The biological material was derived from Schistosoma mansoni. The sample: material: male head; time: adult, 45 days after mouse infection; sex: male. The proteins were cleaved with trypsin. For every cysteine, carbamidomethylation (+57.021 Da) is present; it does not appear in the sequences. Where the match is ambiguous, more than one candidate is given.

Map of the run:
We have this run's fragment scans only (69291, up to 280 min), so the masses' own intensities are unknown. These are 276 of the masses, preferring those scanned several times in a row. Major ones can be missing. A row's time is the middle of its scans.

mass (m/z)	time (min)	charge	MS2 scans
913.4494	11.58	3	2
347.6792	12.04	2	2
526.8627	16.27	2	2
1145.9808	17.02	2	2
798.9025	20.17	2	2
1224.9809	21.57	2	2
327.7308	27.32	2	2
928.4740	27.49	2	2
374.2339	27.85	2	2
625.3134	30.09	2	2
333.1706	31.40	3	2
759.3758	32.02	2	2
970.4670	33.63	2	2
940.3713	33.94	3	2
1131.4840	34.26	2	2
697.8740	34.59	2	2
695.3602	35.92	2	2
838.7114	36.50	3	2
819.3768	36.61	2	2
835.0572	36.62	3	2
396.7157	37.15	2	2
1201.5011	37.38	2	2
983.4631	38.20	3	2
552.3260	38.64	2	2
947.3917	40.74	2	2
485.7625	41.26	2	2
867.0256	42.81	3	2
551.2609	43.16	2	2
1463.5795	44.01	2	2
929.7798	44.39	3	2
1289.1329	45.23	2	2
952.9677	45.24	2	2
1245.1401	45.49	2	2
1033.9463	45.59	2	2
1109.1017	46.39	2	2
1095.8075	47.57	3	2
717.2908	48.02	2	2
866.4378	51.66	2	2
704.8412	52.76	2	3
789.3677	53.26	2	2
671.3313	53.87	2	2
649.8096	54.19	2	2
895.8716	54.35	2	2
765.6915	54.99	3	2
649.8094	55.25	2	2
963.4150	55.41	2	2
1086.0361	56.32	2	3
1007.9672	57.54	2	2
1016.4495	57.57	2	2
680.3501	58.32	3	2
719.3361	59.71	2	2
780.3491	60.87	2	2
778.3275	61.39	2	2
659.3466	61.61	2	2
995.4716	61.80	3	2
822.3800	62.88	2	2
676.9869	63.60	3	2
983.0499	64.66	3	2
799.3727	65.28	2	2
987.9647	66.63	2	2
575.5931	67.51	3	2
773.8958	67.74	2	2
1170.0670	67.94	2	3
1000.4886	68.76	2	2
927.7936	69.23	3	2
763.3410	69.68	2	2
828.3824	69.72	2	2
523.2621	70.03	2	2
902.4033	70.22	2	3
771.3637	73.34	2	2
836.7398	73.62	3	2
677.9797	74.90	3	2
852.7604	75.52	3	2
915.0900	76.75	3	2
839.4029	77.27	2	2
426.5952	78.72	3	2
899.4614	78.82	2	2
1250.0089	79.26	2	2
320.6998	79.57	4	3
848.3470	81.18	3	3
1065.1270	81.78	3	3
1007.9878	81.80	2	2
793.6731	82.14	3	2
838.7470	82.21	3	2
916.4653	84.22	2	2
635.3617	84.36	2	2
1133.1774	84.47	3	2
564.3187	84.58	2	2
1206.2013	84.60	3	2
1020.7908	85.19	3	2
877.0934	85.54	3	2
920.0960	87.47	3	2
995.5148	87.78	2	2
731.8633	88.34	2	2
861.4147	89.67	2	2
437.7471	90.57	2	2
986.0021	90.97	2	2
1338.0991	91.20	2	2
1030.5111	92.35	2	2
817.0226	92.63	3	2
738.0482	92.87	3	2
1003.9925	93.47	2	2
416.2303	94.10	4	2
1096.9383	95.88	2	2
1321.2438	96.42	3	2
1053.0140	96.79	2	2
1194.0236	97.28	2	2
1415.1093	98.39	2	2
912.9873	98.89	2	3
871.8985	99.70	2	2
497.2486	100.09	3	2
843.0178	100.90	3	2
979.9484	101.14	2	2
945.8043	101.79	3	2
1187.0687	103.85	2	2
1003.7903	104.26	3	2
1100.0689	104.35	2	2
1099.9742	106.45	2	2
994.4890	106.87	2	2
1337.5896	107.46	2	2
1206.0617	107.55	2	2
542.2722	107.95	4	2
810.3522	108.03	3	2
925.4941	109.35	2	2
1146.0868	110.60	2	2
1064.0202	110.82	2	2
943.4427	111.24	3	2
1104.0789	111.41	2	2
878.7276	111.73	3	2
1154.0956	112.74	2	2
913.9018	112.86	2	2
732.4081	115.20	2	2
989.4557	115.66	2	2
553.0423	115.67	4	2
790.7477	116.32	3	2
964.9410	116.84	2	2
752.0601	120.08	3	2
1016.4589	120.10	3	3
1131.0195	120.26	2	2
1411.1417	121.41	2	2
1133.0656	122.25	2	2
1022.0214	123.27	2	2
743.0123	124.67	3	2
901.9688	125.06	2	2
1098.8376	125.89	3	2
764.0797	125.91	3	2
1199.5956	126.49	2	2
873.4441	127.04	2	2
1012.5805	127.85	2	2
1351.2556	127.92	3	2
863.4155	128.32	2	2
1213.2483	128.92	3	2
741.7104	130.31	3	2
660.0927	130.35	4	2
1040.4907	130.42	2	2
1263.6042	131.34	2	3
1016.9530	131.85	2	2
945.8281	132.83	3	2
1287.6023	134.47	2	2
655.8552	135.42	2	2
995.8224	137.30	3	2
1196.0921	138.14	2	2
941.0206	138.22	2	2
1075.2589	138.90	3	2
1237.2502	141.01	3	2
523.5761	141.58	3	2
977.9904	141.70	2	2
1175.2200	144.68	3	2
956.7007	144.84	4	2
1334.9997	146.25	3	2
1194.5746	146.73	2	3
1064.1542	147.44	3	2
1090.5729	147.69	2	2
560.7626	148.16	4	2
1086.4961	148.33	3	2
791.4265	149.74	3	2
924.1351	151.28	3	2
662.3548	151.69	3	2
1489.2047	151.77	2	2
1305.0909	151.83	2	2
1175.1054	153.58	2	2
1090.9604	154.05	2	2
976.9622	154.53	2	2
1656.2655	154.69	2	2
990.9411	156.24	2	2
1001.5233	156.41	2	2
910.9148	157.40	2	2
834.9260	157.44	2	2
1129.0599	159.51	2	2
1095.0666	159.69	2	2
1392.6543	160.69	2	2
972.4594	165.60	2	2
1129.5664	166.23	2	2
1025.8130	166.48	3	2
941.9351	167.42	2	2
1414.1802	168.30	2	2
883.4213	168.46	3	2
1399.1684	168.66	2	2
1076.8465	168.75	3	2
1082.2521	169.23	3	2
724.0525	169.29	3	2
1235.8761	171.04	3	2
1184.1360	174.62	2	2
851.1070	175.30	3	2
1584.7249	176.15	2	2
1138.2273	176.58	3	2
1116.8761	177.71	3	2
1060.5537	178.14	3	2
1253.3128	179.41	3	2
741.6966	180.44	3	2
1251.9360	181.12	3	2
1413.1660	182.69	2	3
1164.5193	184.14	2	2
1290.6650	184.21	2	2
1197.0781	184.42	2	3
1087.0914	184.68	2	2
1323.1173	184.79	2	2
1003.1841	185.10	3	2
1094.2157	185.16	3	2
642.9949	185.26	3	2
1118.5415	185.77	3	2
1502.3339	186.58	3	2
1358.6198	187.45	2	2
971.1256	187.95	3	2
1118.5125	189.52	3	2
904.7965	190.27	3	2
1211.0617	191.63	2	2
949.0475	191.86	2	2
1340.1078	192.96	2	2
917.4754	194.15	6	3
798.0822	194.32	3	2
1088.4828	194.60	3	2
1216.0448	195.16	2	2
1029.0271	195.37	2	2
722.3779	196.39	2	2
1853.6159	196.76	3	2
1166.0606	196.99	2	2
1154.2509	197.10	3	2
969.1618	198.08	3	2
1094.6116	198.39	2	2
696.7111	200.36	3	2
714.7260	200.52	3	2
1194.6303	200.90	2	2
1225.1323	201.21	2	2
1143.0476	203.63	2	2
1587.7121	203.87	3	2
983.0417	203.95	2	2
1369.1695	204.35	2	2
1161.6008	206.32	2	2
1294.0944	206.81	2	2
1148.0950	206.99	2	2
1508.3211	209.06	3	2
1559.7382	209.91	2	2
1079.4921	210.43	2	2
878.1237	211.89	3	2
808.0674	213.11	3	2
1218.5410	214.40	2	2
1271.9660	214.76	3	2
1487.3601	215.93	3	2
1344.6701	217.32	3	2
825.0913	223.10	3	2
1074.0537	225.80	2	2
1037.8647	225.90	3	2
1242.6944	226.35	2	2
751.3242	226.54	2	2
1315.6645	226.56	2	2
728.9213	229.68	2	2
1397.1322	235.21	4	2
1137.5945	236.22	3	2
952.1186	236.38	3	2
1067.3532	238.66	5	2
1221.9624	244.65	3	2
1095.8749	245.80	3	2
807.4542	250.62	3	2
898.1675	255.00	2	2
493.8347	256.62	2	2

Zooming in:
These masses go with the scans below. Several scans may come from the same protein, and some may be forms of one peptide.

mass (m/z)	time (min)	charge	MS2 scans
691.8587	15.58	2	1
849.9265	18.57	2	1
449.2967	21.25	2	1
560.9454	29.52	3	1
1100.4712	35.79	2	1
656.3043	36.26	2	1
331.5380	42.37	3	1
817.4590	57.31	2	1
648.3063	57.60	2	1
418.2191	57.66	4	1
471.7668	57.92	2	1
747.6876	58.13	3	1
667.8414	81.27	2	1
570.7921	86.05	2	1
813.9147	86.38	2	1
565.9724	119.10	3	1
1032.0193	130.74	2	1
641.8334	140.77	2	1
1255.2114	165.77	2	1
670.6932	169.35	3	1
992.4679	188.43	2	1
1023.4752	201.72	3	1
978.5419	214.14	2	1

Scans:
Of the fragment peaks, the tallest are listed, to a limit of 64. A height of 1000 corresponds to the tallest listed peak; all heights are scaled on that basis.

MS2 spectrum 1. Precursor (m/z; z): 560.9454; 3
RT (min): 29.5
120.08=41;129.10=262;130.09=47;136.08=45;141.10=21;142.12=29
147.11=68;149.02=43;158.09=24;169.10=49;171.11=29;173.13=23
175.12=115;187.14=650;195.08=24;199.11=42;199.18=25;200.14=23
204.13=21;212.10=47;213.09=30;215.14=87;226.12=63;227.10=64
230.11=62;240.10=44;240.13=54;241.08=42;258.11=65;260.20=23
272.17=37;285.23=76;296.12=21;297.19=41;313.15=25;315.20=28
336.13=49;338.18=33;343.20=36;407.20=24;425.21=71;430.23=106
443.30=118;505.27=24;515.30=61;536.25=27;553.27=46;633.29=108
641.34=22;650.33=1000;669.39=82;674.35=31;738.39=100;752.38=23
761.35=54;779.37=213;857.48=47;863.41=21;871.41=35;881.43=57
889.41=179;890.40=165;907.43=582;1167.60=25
Ion assignments: 158.09 = y(1)-NH3; 175.12 = y(1); 336.13 = b(3); 641.34 = y(5); 738.39 = y(6)
Candidate peptides: {"[Gln->pyro-Glu]-QSHVSGGGIHPHLESR": 0.90}
Protein: GMP synthase (glutamine-hydrolyzing) (G4M0Y0)

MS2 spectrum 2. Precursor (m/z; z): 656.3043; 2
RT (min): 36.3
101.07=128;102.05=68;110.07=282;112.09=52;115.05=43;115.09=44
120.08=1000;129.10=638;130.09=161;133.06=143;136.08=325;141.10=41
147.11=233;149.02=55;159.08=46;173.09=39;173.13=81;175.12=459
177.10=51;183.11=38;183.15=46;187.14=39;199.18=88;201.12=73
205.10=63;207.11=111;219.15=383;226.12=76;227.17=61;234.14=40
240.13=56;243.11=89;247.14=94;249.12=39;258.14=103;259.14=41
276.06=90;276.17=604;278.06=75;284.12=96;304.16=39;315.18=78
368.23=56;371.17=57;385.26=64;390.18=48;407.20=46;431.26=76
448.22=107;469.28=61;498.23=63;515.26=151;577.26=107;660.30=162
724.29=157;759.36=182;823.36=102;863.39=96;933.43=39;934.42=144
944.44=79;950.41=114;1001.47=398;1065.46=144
Ion assignments: 101.07 = Imm-Q; 102.05 = Imm-E; 112.09 = Imm-R-NH3; 120.08 = Imm-F; 175.12 = y(1); 219.15 = a(2); 243.11 = int(GGQ); 247.14 = b(2); 259.14 = y(2)-NH3; 276.17 = y(2); 304.16 = b(3); 390.18 = int(FGGQ); 448.22 = y(4); 577.26 = y(5); 660.30 = y(6)-CH4SO; 724.29 = y(6); 759.36 = y(7)-CH4SO; 823.36 = y(7); 944.44 = y(9)-CH4SO; 1001.47 = y(10)-CH4SO; 1065.46 = y(10)
Candidate peptides: {"VFGGQVM[Oxidation]EGDTR": 0.99}
Protein: GMP synthase (glutamine-hydrolyzing) (G4M0Y0)

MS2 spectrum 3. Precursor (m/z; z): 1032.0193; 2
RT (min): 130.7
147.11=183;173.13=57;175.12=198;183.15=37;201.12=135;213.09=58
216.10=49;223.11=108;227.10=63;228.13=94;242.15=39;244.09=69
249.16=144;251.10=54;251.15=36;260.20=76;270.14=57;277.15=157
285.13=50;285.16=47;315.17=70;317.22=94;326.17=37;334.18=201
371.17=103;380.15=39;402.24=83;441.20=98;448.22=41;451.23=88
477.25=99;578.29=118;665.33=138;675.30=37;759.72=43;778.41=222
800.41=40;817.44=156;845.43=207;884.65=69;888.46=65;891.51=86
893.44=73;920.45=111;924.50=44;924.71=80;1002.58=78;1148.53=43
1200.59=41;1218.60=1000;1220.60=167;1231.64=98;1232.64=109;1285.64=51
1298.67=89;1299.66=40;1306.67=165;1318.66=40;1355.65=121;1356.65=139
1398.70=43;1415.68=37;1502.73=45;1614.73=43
Ion assignments: 147.11 = y(1); 173.13 = int(LS-CO); 201.12 = int(LS); 227.10 = int(PE); 228.13 = int(VQ); 249.16 = a(2); 260.20 = y(2); 277.15 = b(2); 285.13 = int(FH); 285.16 = int(GVQ); 317.22 = y(3); 326.17 = int(PEV); 334.18 = b(3); 441.20 = int(PEVD); 448.22 = int(YGVQ); 477.25 = y(4); 578.29 = y(5); 665.33 = y(6); 778.41 = y(7); 817.44 = a(7); 845.43 = b(7); 893.44 = y(8); 1200.59 = y(11)-H2O; 1218.60 = y(11); 1355.65 = y(12); 1356.65 = y(12) isotope; 1398.70 = b(12); 1502.73 = y(13)
Candidate peptides: {"LYGVQFHPEVDLSTCGLK": 0.99}
Protein: GMP synthase (glutamine-hydrolyzing) (G4M0Y0)

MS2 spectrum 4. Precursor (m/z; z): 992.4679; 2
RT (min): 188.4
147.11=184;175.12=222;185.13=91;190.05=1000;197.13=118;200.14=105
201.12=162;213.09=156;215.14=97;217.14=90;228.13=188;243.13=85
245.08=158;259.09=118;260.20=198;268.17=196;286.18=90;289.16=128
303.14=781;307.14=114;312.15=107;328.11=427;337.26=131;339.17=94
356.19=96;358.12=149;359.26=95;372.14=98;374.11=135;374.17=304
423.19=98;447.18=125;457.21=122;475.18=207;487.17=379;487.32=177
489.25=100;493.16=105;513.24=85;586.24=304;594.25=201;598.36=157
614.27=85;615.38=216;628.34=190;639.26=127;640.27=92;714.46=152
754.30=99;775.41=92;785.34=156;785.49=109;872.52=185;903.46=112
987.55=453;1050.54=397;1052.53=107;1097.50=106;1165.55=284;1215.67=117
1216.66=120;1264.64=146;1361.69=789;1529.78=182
Ion assignments: 175.12 = y(1); 217.14 = a(2); 289.16 = y(2); 312.15 = int(PVD); 328.11 = int(PDD); 447.18 = a(4); 475.18 = b(4); 628.34 = y(5); 775.41 = y(6); 903.46 = y(7); 1050.54 = y(8); 1165.55 = y(9); 1264.64 = y(10); 1361.69 = y(11)
Candidate peptides: {"FPDDFPVDFQFPIENR as its M+1 isotope": 0.99}
Protein: Nuclear protein localization, putative (C4Q7T4)

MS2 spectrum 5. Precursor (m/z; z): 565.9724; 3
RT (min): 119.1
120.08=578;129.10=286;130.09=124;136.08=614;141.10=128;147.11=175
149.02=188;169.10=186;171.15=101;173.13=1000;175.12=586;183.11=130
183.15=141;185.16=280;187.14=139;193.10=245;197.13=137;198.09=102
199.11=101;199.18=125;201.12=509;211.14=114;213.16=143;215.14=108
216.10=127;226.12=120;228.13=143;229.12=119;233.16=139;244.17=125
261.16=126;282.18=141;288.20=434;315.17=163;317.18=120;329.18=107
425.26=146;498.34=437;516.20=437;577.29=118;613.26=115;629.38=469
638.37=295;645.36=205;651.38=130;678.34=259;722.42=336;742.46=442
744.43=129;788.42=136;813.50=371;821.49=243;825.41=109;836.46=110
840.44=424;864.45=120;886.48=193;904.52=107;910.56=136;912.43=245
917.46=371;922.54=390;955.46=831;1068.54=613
Ion assignments: 173.13 = a(2); 175.12 = y(1); 183.11 = b(2)-H2O; 201.12 = b(2); 288.20 = y(2); 315.17 = int(NTV); 329.18 = int(LNT); 425.26 = y(3); 638.37 = y(5); 840.44 = y(7); 955.46 = y(8); 1068.54 = y(9)
Candidate peptides: {"SLLNTVIDSDNVHLR": 0.99}
Protein: Isochorismatase domain-containing protein (A0A3Q0KC93)

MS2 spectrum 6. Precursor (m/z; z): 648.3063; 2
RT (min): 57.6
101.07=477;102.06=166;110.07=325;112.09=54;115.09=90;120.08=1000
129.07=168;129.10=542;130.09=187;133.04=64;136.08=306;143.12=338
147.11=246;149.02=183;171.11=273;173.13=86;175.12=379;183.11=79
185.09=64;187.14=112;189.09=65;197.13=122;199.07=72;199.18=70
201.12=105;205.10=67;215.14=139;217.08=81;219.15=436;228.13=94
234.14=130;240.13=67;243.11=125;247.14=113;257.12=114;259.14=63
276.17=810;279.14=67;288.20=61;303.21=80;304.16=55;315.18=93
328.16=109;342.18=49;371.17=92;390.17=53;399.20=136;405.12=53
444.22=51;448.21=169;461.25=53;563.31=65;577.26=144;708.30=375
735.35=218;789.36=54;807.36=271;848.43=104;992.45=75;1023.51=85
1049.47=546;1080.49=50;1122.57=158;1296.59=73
Compared with scan 2, this peptide measures about 16.00 Da lighter. Shared peaks include that scan's b(2), b(3), y(1), y(2), y(4) and y(5). Moved by the same mass: that scan's y(6) to 708.30, y(7) to 807.36, y(10) to 1049.47.
Ion assignments: 101.07 = Imm-Q; 102.06 = Imm-E; 112.09 = Imm-R-NH3; 120.08 = Imm-F; 175.12 = y(1); 189.09 = int(DT-CO); 199.07 = int(DT-H2O); 205.10 = int(FG); 217.08 = int(DT); 219.15 = a(2); 228.13 = int(QV); 243.11 = int(GGQ); 247.14 = b(2); 259.14 = y(2)-NH3; 276.17 = y(2); 304.16 = b(3); 342.18 = int(GGQV); 390.17 = int(FGGQ); 448.21 = y(4); 577.26 = y(5); 708.30 = y(6); 789.36 = y(7)-H2O; 807.36 = y(7); 992.45 = y(9); 1049.47 = y(10)
Candidate peptides: {"VFGGQVMEGDTR": 0.99}
Protein: GMP synthase (glutamine-hydrolyzing) (G4M0Y0)

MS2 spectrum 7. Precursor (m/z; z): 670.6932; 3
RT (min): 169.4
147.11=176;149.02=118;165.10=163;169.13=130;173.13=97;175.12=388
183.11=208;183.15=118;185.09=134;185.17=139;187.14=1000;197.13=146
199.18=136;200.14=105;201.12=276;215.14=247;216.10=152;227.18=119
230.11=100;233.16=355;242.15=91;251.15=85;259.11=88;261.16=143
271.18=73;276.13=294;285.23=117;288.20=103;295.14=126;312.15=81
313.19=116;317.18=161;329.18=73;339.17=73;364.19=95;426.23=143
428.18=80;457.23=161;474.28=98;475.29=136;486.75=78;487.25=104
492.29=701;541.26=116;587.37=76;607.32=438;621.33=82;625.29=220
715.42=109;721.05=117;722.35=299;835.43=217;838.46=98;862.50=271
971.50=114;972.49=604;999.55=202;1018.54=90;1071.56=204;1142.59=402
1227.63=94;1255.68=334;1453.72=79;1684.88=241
Ion assignments: 175.12 = y(1); 185.09 = int(PS); 187.14 = a(2); 197.13 = b(2)-H2O; 199.18 = int(II-CO); 215.14 = b(2); 216.10 = int(SQ); 227.18 = int(II); 233.16 = int(FL-CO); 242.15 = int(QI); 251.15 = int(HI); 261.16 = int(FL); 271.18 = y(2)-NH3; 288.20 = y(2); 312.15 = b(3)-H2O; 329.18 = int(SQI); 426.23 = int(PSQI); 428.18 = int(DPSQ); 474.28 = y(4)-H2O; 486.75 = y(8)++; 492.29 = y(4); 607.32 = y(5); 722.35 = y(6); 835.43 = y(7); 972.49 = y(8); 1071.56 = y(9); 1142.59 = y(10); 1255.68 = y(11)
Candidate peptides: {"TLDPSQIIAVHIDN[Deamidated]GFLR": 0.99}
Protein: GMP synthase (glutamine-hydrolyzing) (G4M0Y0)

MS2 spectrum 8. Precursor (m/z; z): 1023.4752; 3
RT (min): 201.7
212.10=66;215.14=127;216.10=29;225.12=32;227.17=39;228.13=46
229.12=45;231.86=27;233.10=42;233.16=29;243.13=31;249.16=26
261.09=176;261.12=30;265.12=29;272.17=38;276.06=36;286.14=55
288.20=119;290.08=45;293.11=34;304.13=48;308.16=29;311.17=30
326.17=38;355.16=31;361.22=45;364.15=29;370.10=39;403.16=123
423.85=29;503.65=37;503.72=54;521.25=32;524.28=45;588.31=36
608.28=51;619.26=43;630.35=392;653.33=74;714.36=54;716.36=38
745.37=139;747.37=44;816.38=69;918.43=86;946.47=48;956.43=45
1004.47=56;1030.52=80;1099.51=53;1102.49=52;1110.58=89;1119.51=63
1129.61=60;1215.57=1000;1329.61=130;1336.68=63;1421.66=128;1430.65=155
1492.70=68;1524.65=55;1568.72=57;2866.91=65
Ion assignments: 233.10 = a(2); 261.09 = b(2); 361.22 = y(3); 403.16 = int(LCE); 524.28 = y(4); 608.28 = y(10)++; 653.33 = y(5); 816.38 = y(6); 1004.47 = y(8); 1215.57 = y(10); 1329.61 = y(11); 1430.65 = y(12)
Candidate peptides: {"MELGEYSLTVLCELTNPNSTYEYSVR": 0.90}
Protein: ZP domain-containing protein (A0A5K4EZT2)

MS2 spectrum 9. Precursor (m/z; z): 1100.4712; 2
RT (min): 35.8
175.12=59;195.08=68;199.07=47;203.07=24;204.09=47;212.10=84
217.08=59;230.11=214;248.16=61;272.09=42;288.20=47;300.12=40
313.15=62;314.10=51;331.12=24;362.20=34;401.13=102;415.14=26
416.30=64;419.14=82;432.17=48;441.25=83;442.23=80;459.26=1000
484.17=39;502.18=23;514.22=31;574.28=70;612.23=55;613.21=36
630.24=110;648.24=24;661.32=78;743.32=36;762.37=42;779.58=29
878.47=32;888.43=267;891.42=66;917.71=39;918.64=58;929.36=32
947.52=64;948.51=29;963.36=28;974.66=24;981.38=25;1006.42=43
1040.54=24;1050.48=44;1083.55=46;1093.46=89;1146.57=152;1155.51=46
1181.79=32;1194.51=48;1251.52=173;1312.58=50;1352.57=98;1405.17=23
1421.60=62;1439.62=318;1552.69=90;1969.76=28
Ion assignments: 199.07 = int(SE-H2O); 203.07 = int(SD); 212.10 = b(2)-H2O; 217.08 = int(SE); 230.11 = b(2); 248.16 = y(2); 300.12 = b(3)-NH3; 313.15 = int(PNT); 331.12 = int(QSD); 362.20 = y(3); 415.14 = b(4)-NH3; 419.14 = int(SDSE); 432.17 = b(4); 441.25 = y(4)-H2O; 442.23 = y(4)-NH3; 459.26 = y(4); 502.18 = b(5)-NH3; 574.28 = y(5); 630.24 = b(6)-H2O; 648.24 = b(6); 661.32 = y(6); 743.32 = b(7)-H2O; 762.37 = y(7); 891.42 = y(8); 1006.42 = b(10); 1093.46 = y(10); 1194.51 = b(12); 1251.52 = y(12); 1352.57 = y(13); 1421.60 = y(14)-H2O; 1439.62 = y(14); 1552.69 = y(15)
Candidate peptides: {"TQSDSEISTGTSDETSDPNTK": 0.99}
Protein: GMP synthase (glutamine-hydrolyzing) (G4M0Y0)

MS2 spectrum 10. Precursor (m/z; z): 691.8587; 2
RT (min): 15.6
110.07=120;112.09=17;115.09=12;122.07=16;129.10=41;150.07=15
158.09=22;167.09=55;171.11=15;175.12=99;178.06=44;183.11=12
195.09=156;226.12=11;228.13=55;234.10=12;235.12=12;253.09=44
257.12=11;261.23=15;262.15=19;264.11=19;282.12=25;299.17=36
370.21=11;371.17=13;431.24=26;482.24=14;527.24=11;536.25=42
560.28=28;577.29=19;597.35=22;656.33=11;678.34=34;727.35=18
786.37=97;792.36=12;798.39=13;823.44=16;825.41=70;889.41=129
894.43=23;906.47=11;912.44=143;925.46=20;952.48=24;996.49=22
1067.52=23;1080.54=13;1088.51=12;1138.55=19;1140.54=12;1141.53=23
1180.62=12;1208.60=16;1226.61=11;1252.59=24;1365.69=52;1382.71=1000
Ion assignments: 112.09 = Imm-R-NH3; 158.09 = y(1)-NH3; 175.12 = y(1); 228.13 = b(2); 299.17 = b(3); 370.21 = b(4); 431.24 = y(3); 560.28 = y(4); 597.35 = b(6); 786.37 = y(6); 823.44 = b(8); 952.48 = b(9); 996.49 = y(8)-NH3; 1067.52 = y(9)-NH3; 1080.54 = b(10); 1138.55 = y(10)-NH3; 1208.60 = b(11); 1252.59 = y(11)-NH3; 1382.71 = precursor
Candidate peptides: {"INAAARPEEQQR": 0.99}
Protein: GMP synthase (glutamine-hydrolyzing) (G4M0Y0)

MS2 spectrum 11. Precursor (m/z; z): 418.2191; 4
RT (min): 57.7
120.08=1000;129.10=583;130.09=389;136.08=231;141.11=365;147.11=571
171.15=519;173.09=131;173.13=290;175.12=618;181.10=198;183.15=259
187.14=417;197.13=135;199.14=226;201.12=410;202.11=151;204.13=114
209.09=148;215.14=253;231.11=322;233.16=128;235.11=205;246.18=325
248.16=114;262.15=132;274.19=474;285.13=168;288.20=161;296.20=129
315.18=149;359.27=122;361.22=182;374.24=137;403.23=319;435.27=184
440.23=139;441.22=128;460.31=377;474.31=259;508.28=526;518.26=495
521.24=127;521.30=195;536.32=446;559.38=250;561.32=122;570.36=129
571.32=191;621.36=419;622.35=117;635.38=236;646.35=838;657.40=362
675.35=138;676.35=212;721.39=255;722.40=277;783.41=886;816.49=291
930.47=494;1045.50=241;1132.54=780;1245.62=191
Ion assignments: 120.08 = Imm-F; 171.15 = a(2); 175.12 = y(1); 199.14 = b(2); 274.19 = y(2); 403.23 = y(3); 518.26 = y(4); 646.35 = y(5); 783.41 = y(6); 930.47 = y(7); 1045.50 = y(8); 1132.54 = y(9); 1245.62 = y(10)
Candidate peptides: {"VVEPLSDFHKDEVR": 0.99}
Protein: GMP synthase (glutamine-hydrolyzing) (G4M0Y0)

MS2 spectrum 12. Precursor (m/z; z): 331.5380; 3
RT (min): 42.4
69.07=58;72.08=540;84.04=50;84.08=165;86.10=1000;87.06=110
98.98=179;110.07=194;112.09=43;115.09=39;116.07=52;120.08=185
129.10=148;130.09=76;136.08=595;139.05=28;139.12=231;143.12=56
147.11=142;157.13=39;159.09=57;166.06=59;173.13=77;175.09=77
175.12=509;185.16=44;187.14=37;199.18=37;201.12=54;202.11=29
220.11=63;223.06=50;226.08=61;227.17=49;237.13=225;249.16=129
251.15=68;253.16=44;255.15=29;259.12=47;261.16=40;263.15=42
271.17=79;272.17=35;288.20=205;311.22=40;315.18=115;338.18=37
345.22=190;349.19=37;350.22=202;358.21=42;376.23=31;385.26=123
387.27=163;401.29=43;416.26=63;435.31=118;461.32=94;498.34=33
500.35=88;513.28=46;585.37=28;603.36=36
Ion assignments: 72.08 = Imm-V; 86.10 = Imm-L/I; 87.06 = Imm-N; 110.07 = Imm-H; 112.09 = Imm-R-NH3; 175.12 = y(1); 199.18 = int(LI-CO); 227.17 = int(LI); 237.13 = b(2); 251.15 = int(HL); 271.17 = y(2)-NH3; 288.20 = y(2); 345.22 = y(3); 350.22 = b(3); 416.26 = y(4); 513.28 = y(5)-NH3
Candidate peptides: {"VHLINAGLR": 0.99}
Protein: GMP synthase (glutamine-hydrolyzing) (G4M0Y0)

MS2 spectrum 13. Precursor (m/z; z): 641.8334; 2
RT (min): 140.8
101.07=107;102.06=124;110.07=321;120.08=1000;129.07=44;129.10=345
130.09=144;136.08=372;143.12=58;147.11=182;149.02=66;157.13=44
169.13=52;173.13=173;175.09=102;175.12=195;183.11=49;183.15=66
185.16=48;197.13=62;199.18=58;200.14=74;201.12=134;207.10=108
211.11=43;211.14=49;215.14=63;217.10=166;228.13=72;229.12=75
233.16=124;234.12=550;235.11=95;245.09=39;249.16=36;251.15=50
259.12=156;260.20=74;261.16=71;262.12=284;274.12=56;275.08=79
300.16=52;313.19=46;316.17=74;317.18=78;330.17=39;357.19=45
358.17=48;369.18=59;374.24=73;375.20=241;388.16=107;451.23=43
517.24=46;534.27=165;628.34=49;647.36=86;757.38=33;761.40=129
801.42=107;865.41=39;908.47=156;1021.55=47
Ion assignments: 120.08 = Imm-F; 129.10 = y(1)-H2O; 130.09 = y(1)-NH3; 147.11 = y(1); 200.14 = int(NI-CO); 228.13 = int(NI); 233.16 = int(FL-CO); 234.12 = a(2); 245.09 = b(2)-NH3; 260.20 = y(2); 261.16 = int(FL); 262.12 = b(2); 274.12 = int(IC); 275.08 = int(CN); 358.17 = b(3)-NH3; 374.24 = y(3); 375.20 = b(3); 388.16 = int(NIC); 517.24 = y(4)-NH3; 534.27 = y(4); 647.36 = y(5); 761.40 = y(6); 908.47 = y(7); 1021.55 = y(8)
Candidate peptides: {"NFLFNICNLK": 0.99}
Protein: GMP synthase (glutamine-hydrolyzing) (G4M0Y0)

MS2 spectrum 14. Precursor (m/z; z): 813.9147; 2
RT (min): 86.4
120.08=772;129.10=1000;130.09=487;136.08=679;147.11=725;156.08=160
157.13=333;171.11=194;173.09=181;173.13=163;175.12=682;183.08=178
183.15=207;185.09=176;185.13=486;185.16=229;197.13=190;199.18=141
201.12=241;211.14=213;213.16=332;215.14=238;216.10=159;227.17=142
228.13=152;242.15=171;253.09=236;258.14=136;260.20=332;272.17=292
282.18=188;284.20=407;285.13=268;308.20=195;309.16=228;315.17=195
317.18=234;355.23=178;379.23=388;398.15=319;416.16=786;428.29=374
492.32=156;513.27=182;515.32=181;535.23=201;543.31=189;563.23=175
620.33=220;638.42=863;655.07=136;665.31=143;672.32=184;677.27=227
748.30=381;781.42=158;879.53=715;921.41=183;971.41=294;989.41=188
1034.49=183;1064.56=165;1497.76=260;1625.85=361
Ion assignments: 120.08 = Imm-F; 129.10 = y(1)-H2O; 130.09 = y(1)-NH3; 136.08 = Imm-Y; 147.11 = y(1); 260.20 = y(2); 282.18 = int(PLA); 308.20 = int(PPL); 379.23 = int(PPLA); 398.15 = b(3)-H2O; 416.16 = b(3); 492.32 = int(PPLAI); 535.23 = a(4); 563.23 = b(4); 638.42 = y(6); 677.27 = b(5); 748.30 = b(6); 879.53 = y(9); 971.41 = b(9)-H2O; 989.41 = b(9)
Candidate peptides: {"YDHFNAPGSPPLAIK": 0.98}
Protein: Nuclear protein localization, putative (C4Q7T4)

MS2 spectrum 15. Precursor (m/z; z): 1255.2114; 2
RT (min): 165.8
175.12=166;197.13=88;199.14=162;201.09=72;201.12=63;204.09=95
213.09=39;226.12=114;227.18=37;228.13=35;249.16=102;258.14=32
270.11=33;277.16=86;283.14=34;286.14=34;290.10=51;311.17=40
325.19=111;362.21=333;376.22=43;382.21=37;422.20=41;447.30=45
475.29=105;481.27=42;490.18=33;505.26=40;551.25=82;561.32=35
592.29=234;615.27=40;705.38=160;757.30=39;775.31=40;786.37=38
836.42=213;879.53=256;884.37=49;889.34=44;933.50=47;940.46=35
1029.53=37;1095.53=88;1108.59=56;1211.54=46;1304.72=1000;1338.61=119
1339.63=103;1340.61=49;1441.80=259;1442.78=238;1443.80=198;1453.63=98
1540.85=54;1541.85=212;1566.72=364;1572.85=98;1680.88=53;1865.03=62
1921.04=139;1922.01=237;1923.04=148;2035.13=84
Ion assignments: 175.12 = y(1); 199.14 = b(2); 283.14 = int(GPQ); 311.17 = int(PVN); 325.19 = int(PQV); 362.21 = b(3); 376.22 = int(VYI); 382.21 = int(GPQV); 447.30 = a(4); 475.29 = b(4); 561.32 = int(PQVVH); 879.53 = y(7); 1108.59 = y(9); 1304.72 = y(11); 1441.80 = y(12); 1540.85 = y(13); 1865.03 = y(16); 2035.13 = y(18)
Candidate peptides: {"VVYILGPQVVHPVNDITITYLR": 0.90}
Protein: GMP synthase (glutamine-hydrolyzing) (G4M0Y0)

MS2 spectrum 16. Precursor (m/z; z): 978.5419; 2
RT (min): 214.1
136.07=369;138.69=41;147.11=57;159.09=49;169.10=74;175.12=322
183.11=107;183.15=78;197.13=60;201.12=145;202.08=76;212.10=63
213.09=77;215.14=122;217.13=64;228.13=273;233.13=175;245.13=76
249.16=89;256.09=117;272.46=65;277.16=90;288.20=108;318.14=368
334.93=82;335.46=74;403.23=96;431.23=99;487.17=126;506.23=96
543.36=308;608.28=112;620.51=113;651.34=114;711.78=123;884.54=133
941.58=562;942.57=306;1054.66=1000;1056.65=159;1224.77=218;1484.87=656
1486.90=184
Ion assignments: 136.07 = Imm-Y; 175.12 = y(1); 213.09 = int(DP); 228.13 = b(2); 288.20 = y(2); 318.14 = int(PYG); 431.23 = int(PYGI); 543.36 = y(5); 941.58 = y(9); 1054.66 = y(10); 1224.77 = y(12); 1484.87 = y(14)
Candidate peptides: {"LNEDPYGIIGLLDAIALR": 0.90}
Protein: Nuclear protein localization, putative (C4Q7T4)

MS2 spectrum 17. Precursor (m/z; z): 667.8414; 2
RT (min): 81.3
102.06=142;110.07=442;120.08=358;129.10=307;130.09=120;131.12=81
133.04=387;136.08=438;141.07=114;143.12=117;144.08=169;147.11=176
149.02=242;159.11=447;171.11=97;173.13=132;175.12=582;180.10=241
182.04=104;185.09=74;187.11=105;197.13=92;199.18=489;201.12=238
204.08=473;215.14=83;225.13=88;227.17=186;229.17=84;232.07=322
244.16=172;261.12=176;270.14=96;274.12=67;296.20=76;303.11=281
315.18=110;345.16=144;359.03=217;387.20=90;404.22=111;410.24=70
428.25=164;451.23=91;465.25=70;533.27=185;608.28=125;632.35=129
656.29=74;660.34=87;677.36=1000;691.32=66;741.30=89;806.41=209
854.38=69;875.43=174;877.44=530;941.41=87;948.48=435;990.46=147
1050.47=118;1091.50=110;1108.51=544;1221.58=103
Ion assignments: 102.06 = Imm-E; 133.04 = Imm-C(cam); 136.08 = Imm-Y; 175.12 = y(1); 199.18 = a(2); 227.17 = b(2); 303.11 = int(CAA); 345.16 = int(LCA); 387.20 = b(3); 660.34 = y(5)-NH3; 677.36 = y(5); 806.41 = y(6); 877.44 = y(7); 948.48 = y(8); 1108.51 = y(9); 1221.58 = y(10)
Candidate peptides: {"ILCAAEPYIER": 0.99}
Protein: GMP synthase (glutamine-hydrolyzing) (G4M0Y0)

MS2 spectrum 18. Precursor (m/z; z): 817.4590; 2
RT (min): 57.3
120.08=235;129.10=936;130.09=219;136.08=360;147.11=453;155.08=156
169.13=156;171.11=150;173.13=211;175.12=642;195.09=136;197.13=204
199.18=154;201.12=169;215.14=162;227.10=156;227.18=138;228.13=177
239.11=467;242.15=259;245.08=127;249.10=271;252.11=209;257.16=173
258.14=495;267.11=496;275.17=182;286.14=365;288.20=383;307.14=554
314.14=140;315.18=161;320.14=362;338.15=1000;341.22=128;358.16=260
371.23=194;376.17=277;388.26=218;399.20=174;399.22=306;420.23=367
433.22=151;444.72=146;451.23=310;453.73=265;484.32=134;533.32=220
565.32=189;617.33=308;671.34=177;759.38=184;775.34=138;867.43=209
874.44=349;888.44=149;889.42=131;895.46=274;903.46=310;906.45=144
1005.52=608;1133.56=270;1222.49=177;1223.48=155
Ion assignments: 129.10 = y(1)-H2O; 130.09 = y(1)-NH3; 147.11 = y(1); 239.11 = b(2); 257.16 = y(2)-H2O; 258.14 = y(2)-NH3; 275.17 = y(2); 341.22 = int(LVQ); 358.16 = b(3)-H2O; 371.23 = y(3)-NH3; 376.17 = b(3); 388.26 = y(3); 444.72 = b(8)-H2O++; 453.73 = b(8)++; 484.32 = y(4)-NH3; 775.34 = b(7)-H2O; 888.44 = b(8)-H2O; 889.42 = b(8)-NH3; 906.45 = b(8); 1005.52 = b(9); 1133.56 = b(10)
Candidate peptides: {"THHNTTTLVQILQK": 0.90}
Protein: GMP synthase (glutamine-hydrolyzing) (G4M0Y0)

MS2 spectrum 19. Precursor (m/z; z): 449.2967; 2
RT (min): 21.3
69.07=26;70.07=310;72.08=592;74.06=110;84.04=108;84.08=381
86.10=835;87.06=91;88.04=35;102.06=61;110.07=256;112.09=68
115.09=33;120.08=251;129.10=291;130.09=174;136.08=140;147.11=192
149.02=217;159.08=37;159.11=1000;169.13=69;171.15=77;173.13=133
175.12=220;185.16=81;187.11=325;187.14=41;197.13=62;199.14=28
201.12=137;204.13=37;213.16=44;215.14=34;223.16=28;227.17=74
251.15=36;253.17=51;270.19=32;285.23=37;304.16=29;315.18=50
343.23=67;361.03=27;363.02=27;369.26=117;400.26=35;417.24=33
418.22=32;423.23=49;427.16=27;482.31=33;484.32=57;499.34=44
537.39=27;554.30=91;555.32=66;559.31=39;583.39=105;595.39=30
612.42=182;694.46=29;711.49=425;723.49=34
Ion assignments: 70.07 = Imm-P; 72.08 = Imm-V; 84.08 = Imm-K-NH3; 86.10 = Imm-L/I; 112.09 = Imm-R-NH3; 129.10 = y(1)-H2O; 130.09 = y(1)-NH3; 147.11 = y(1); 159.11 = a(2); 169.13 = int(PV-CO); 171.15 = int(VV-CO); 185.16 = int(VL-CO); 187.11 = b(2); 197.13 = int(PV); 199.14 = int(VV); 213.16 = int(VL); 270.19 = int(LR); 343.23 = y(3); 369.26 = int(VLR); 482.31 = y(4)-NH3; 499.34 = y(4); 595.39 = y(5)-NH3; 612.42 = y(5); 694.46 = y(6)-NH3; 711.49 = y(6)
Candidate peptides: {"SVVLRPVK": 0.99}
Protein: GMP synthase (glutamine-hydrolyzing) (G4M0Y0)

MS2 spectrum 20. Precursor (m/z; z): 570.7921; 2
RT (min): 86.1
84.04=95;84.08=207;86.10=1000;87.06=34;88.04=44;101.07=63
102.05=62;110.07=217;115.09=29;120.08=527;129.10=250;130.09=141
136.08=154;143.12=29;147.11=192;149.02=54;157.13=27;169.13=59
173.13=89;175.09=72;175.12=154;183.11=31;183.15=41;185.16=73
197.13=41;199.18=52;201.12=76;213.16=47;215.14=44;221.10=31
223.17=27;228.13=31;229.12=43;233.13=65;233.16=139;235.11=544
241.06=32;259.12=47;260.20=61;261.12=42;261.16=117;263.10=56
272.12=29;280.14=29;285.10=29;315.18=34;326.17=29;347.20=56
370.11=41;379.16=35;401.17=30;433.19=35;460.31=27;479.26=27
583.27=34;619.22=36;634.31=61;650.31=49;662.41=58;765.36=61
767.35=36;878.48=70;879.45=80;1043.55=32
Ion assignments: 84.04 = Imm-E-H2O; 84.08 = Imm-K-NH3; 86.10 = Imm-L/I; 88.04 = a(1); 102.05 = Imm-E; 120.08 = Imm-F; 129.10 = y(1)-H2O; 130.09 = y(1)-NH3; 147.11 = y(1); 173.13 = int(SL-CO); 183.11 = int(SL-H2O); 201.12 = int(SL); 235.11 = a(2); 260.20 = y(2); 263.10 = b(2); 460.31 = y(4); 662.41 = y(6); 878.48 = y(8)
Candidate peptides: {"DFSETTSLIK": 0.99}
Protein: GMP synthase (glutamine-hydrolyzing) (G4M0Y0)

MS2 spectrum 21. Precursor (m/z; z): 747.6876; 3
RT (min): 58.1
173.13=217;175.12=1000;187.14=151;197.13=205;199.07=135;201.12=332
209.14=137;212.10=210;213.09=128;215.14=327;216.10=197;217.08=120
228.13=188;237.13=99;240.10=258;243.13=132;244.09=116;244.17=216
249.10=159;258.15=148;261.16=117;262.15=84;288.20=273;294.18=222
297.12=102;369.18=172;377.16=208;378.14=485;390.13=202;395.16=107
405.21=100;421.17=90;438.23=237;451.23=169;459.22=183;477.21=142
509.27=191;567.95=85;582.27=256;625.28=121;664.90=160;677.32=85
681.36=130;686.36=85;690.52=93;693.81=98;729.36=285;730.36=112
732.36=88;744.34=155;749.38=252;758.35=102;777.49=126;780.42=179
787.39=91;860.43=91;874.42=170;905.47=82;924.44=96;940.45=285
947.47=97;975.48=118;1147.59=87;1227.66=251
Ion assignments: 216.10 = int(ASG); 240.10 = b(2)-H2O; 294.18 = y(2); 369.18 = b(6)-NH3++; 377.16 = b(3)-H2O; 378.14 = b(3)-NH3; 395.16 = b(3); 438.23 = y(4); 477.21 = b(4)-NH3; 509.27 = y(5); 625.28 = y(12)++; 681.36 = y(7); 693.81 = y(13)++; 744.34 = y(14)++; 780.42 = y(8); 874.42 = y(16)++; 940.45 = y(9); 975.48 = b(8)-NH3
Candidate peptides: {"QEHVLFTHGDHCVTAASGFK": 0.99}
Protein: GMP synthase (glutamine-hydrolyzing) (G4M0Y0)

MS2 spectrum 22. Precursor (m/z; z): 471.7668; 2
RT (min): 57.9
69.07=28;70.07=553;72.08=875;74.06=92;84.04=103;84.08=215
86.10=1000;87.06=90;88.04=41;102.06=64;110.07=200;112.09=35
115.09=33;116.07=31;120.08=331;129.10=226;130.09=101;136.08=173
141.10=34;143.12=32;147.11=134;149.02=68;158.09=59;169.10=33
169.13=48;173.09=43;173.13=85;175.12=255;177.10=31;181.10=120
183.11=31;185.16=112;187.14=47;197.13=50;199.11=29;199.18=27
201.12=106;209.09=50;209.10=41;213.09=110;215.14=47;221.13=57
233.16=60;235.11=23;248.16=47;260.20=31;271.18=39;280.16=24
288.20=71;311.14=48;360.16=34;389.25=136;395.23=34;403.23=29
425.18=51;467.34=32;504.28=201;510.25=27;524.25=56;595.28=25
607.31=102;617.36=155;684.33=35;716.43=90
Ion assignments: 70.07 = Imm-P; 72.08 = Imm-V; 74.06 = Imm-T; 84.04 = Imm-E-H2O; 86.10 = Imm-L/I; 88.04 = Imm-D; 102.06 = a(1); 112.09 = Imm-R-NH3; 158.09 = y(1)-NH3; 169.13 = int(PV-CO); 175.12 = y(1); 187.14 = int(TL-CO); 197.13 = int(PV); 199.11 = a(2); 209.09 = b(2)-H2O; 215.14 = int(TL); 271.18 = y(2)-NH3; 288.20 = y(2); 389.25 = y(3); 504.28 = y(4); 617.36 = y(5); 716.43 = y(6)
Candidate peptides: {"EPVIDTLR": 0.99}
Protein: GMP synthase (glutamine-hydrolyzing) (G4M0Y0)

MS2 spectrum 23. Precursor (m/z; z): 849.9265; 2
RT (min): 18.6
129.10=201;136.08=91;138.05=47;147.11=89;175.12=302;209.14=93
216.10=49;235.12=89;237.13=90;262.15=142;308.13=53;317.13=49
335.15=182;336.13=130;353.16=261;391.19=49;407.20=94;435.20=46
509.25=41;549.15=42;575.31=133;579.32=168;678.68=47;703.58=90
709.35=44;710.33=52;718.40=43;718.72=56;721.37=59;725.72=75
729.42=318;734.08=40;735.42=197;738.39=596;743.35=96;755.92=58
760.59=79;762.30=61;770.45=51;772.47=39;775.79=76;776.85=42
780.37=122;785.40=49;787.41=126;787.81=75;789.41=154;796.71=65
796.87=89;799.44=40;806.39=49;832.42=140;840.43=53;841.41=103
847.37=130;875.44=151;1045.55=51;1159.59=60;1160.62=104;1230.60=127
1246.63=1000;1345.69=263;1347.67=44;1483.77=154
Ion assignments: 175.12 = y(1); 209.14 = int(HV-CO); 216.10 = b(2); 235.12 = int(HP); 237.13 = int(HV); 262.15 = y(2); 335.15 = b(3)-H2O; 336.13 = b(3)-NH3; 353.16 = b(3); 391.19 = y(3); 435.20 = b(4)-NH3; 710.33 = b(8); 721.37 = y(6)-NH3; 738.39 = y(6); 785.40 = y(15)++; 806.39 = b(9)-NH3; 840.43 = precursor-H2O++; 875.44 = y(7); 1045.55 = y(9); 1159.59 = y(11); 1246.63 = y(12); 1345.69 = y(13)
Candidate peptides: {"QSHVSGGGIHPHLESR as its M+1 isotope": 0.99}
Protein: GMP synthase (glutamine-hydrolyzing) (G4M0Y0)

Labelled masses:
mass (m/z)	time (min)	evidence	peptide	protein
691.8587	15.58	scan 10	INAAARPEEQQR	GMP synthase (glutamine-hydrolyzing) (G4M0Y0)
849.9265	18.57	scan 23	QSHVSGGGIHPHLESR as its M+1 isotope	GMP synthase (glutamine-hydrolyzing) (G4M0Y0)
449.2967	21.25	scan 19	SVVLRPVK	GMP synthase (glutamine-hydrolyzing) (G4M0Y0)
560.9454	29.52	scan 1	[Gln->pyro-Glu]-QSHVSGGGIHPHLESR	GMP synthase (glutamine-hydrolyzing) (G4M0Y0)
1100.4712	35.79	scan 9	TQSDSEISTGTSDETSDPNTK	GMP synthase (glutamine-hydrolyzing) (G4M0Y0)
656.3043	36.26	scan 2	VFGGQVM[Oxidation]EGDTR	GMP synthase (glutamine-hydrolyzing) (G4M0Y0)
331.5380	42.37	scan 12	VHLINAGLR	GMP synthase (glutamine-hydrolyzing) (G4M0Y0)
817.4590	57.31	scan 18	THHNTTTLVQILQK	GMP synthase (glutamine-hydrolyzing) (G4M0Y0)
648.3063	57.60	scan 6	VFGGQVMEGDTR	GMP synthase (glutamine-hydrolyzing) (G4M0Y0)
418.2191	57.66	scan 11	VVEPLSDFHKDEVR	GMP synthase (glutamine-hydrolyzing) (G4M0Y0)
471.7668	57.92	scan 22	EPVIDTLR	GMP synthase (glutamine-hydrolyzing) (G4M0Y0)
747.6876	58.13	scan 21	QEHVLFTHGDHCVTAASGFK	GMP synthase (glutamine-hydrolyzing) (G4M0Y0)
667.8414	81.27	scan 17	ILCAAEPYIER	GMP synthase (glutamine-hydrolyzing) (G4M0Y0)
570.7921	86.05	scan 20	DFSETTSLIK	GMP synthase (glutamine-hydrolyzing) (G4M0Y0)
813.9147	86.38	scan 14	YDHFNAPGSPPLAIK	Nuclear protein localization, putative (C4Q7T4)
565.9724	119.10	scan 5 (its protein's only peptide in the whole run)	SLLNTVIDSDNVHLR	Isochorismatase domain-containing protein (A0A3Q0KC93) (rests on one peptide)
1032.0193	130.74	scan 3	LYGVQFHPEVDLSTCGLK	GMP synthase (glutamine-hydrolyzing) (G4M0Y0)
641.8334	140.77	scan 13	NFLFNICNLK	GMP synthase (glutamine-hydrolyzing) (G4M0Y0)
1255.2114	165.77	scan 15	VVYILGPQVVHPVNDITITYLR	GMP synthase (glutamine-hydrolyzing) (G4M0Y0)
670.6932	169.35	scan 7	TLDPSQIIAVHIDN[Deamidated]GFLR	GMP synthase (glutamine-hydrolyzing) (G4M0Y0)
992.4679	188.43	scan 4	FPDDFPVDFQFPIENR as its M+1 isotope	Nuclear protein localization, putative (C4Q7T4)
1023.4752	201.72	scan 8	MELGEYSLTVLCELTNPNSTYEYSVR	ZP domain-containing protein (A0A5K4EZT2)
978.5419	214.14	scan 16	LNEDPYGIIGLLDAIALR	Nuclear protein localization, putative (C4Q7T4)

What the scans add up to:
- Scans 1, 2, 3, 6, 7, 9, 10, 11, 12, 13, 15, 17, 18, 19, 20, 21, 22 and 23: 16 peptides of GMP synthase (glutamine-hydrolyzing) (G4M0Y0). These scans cover residues 89-100, 122-141, 160-177, 181-190, 235-252, 270-278, 305-325, 348-363, 434-447, 451-464, 491-511, 530-541, 604-633 and 680-687 of its 739 residues.
- Scans 4, 14 and 16: 3 peptides of Nuclear protein localization, putative (C4Q7T4). These scans cover residues 260-274, 479-494 and 548-565 of its 692 residues.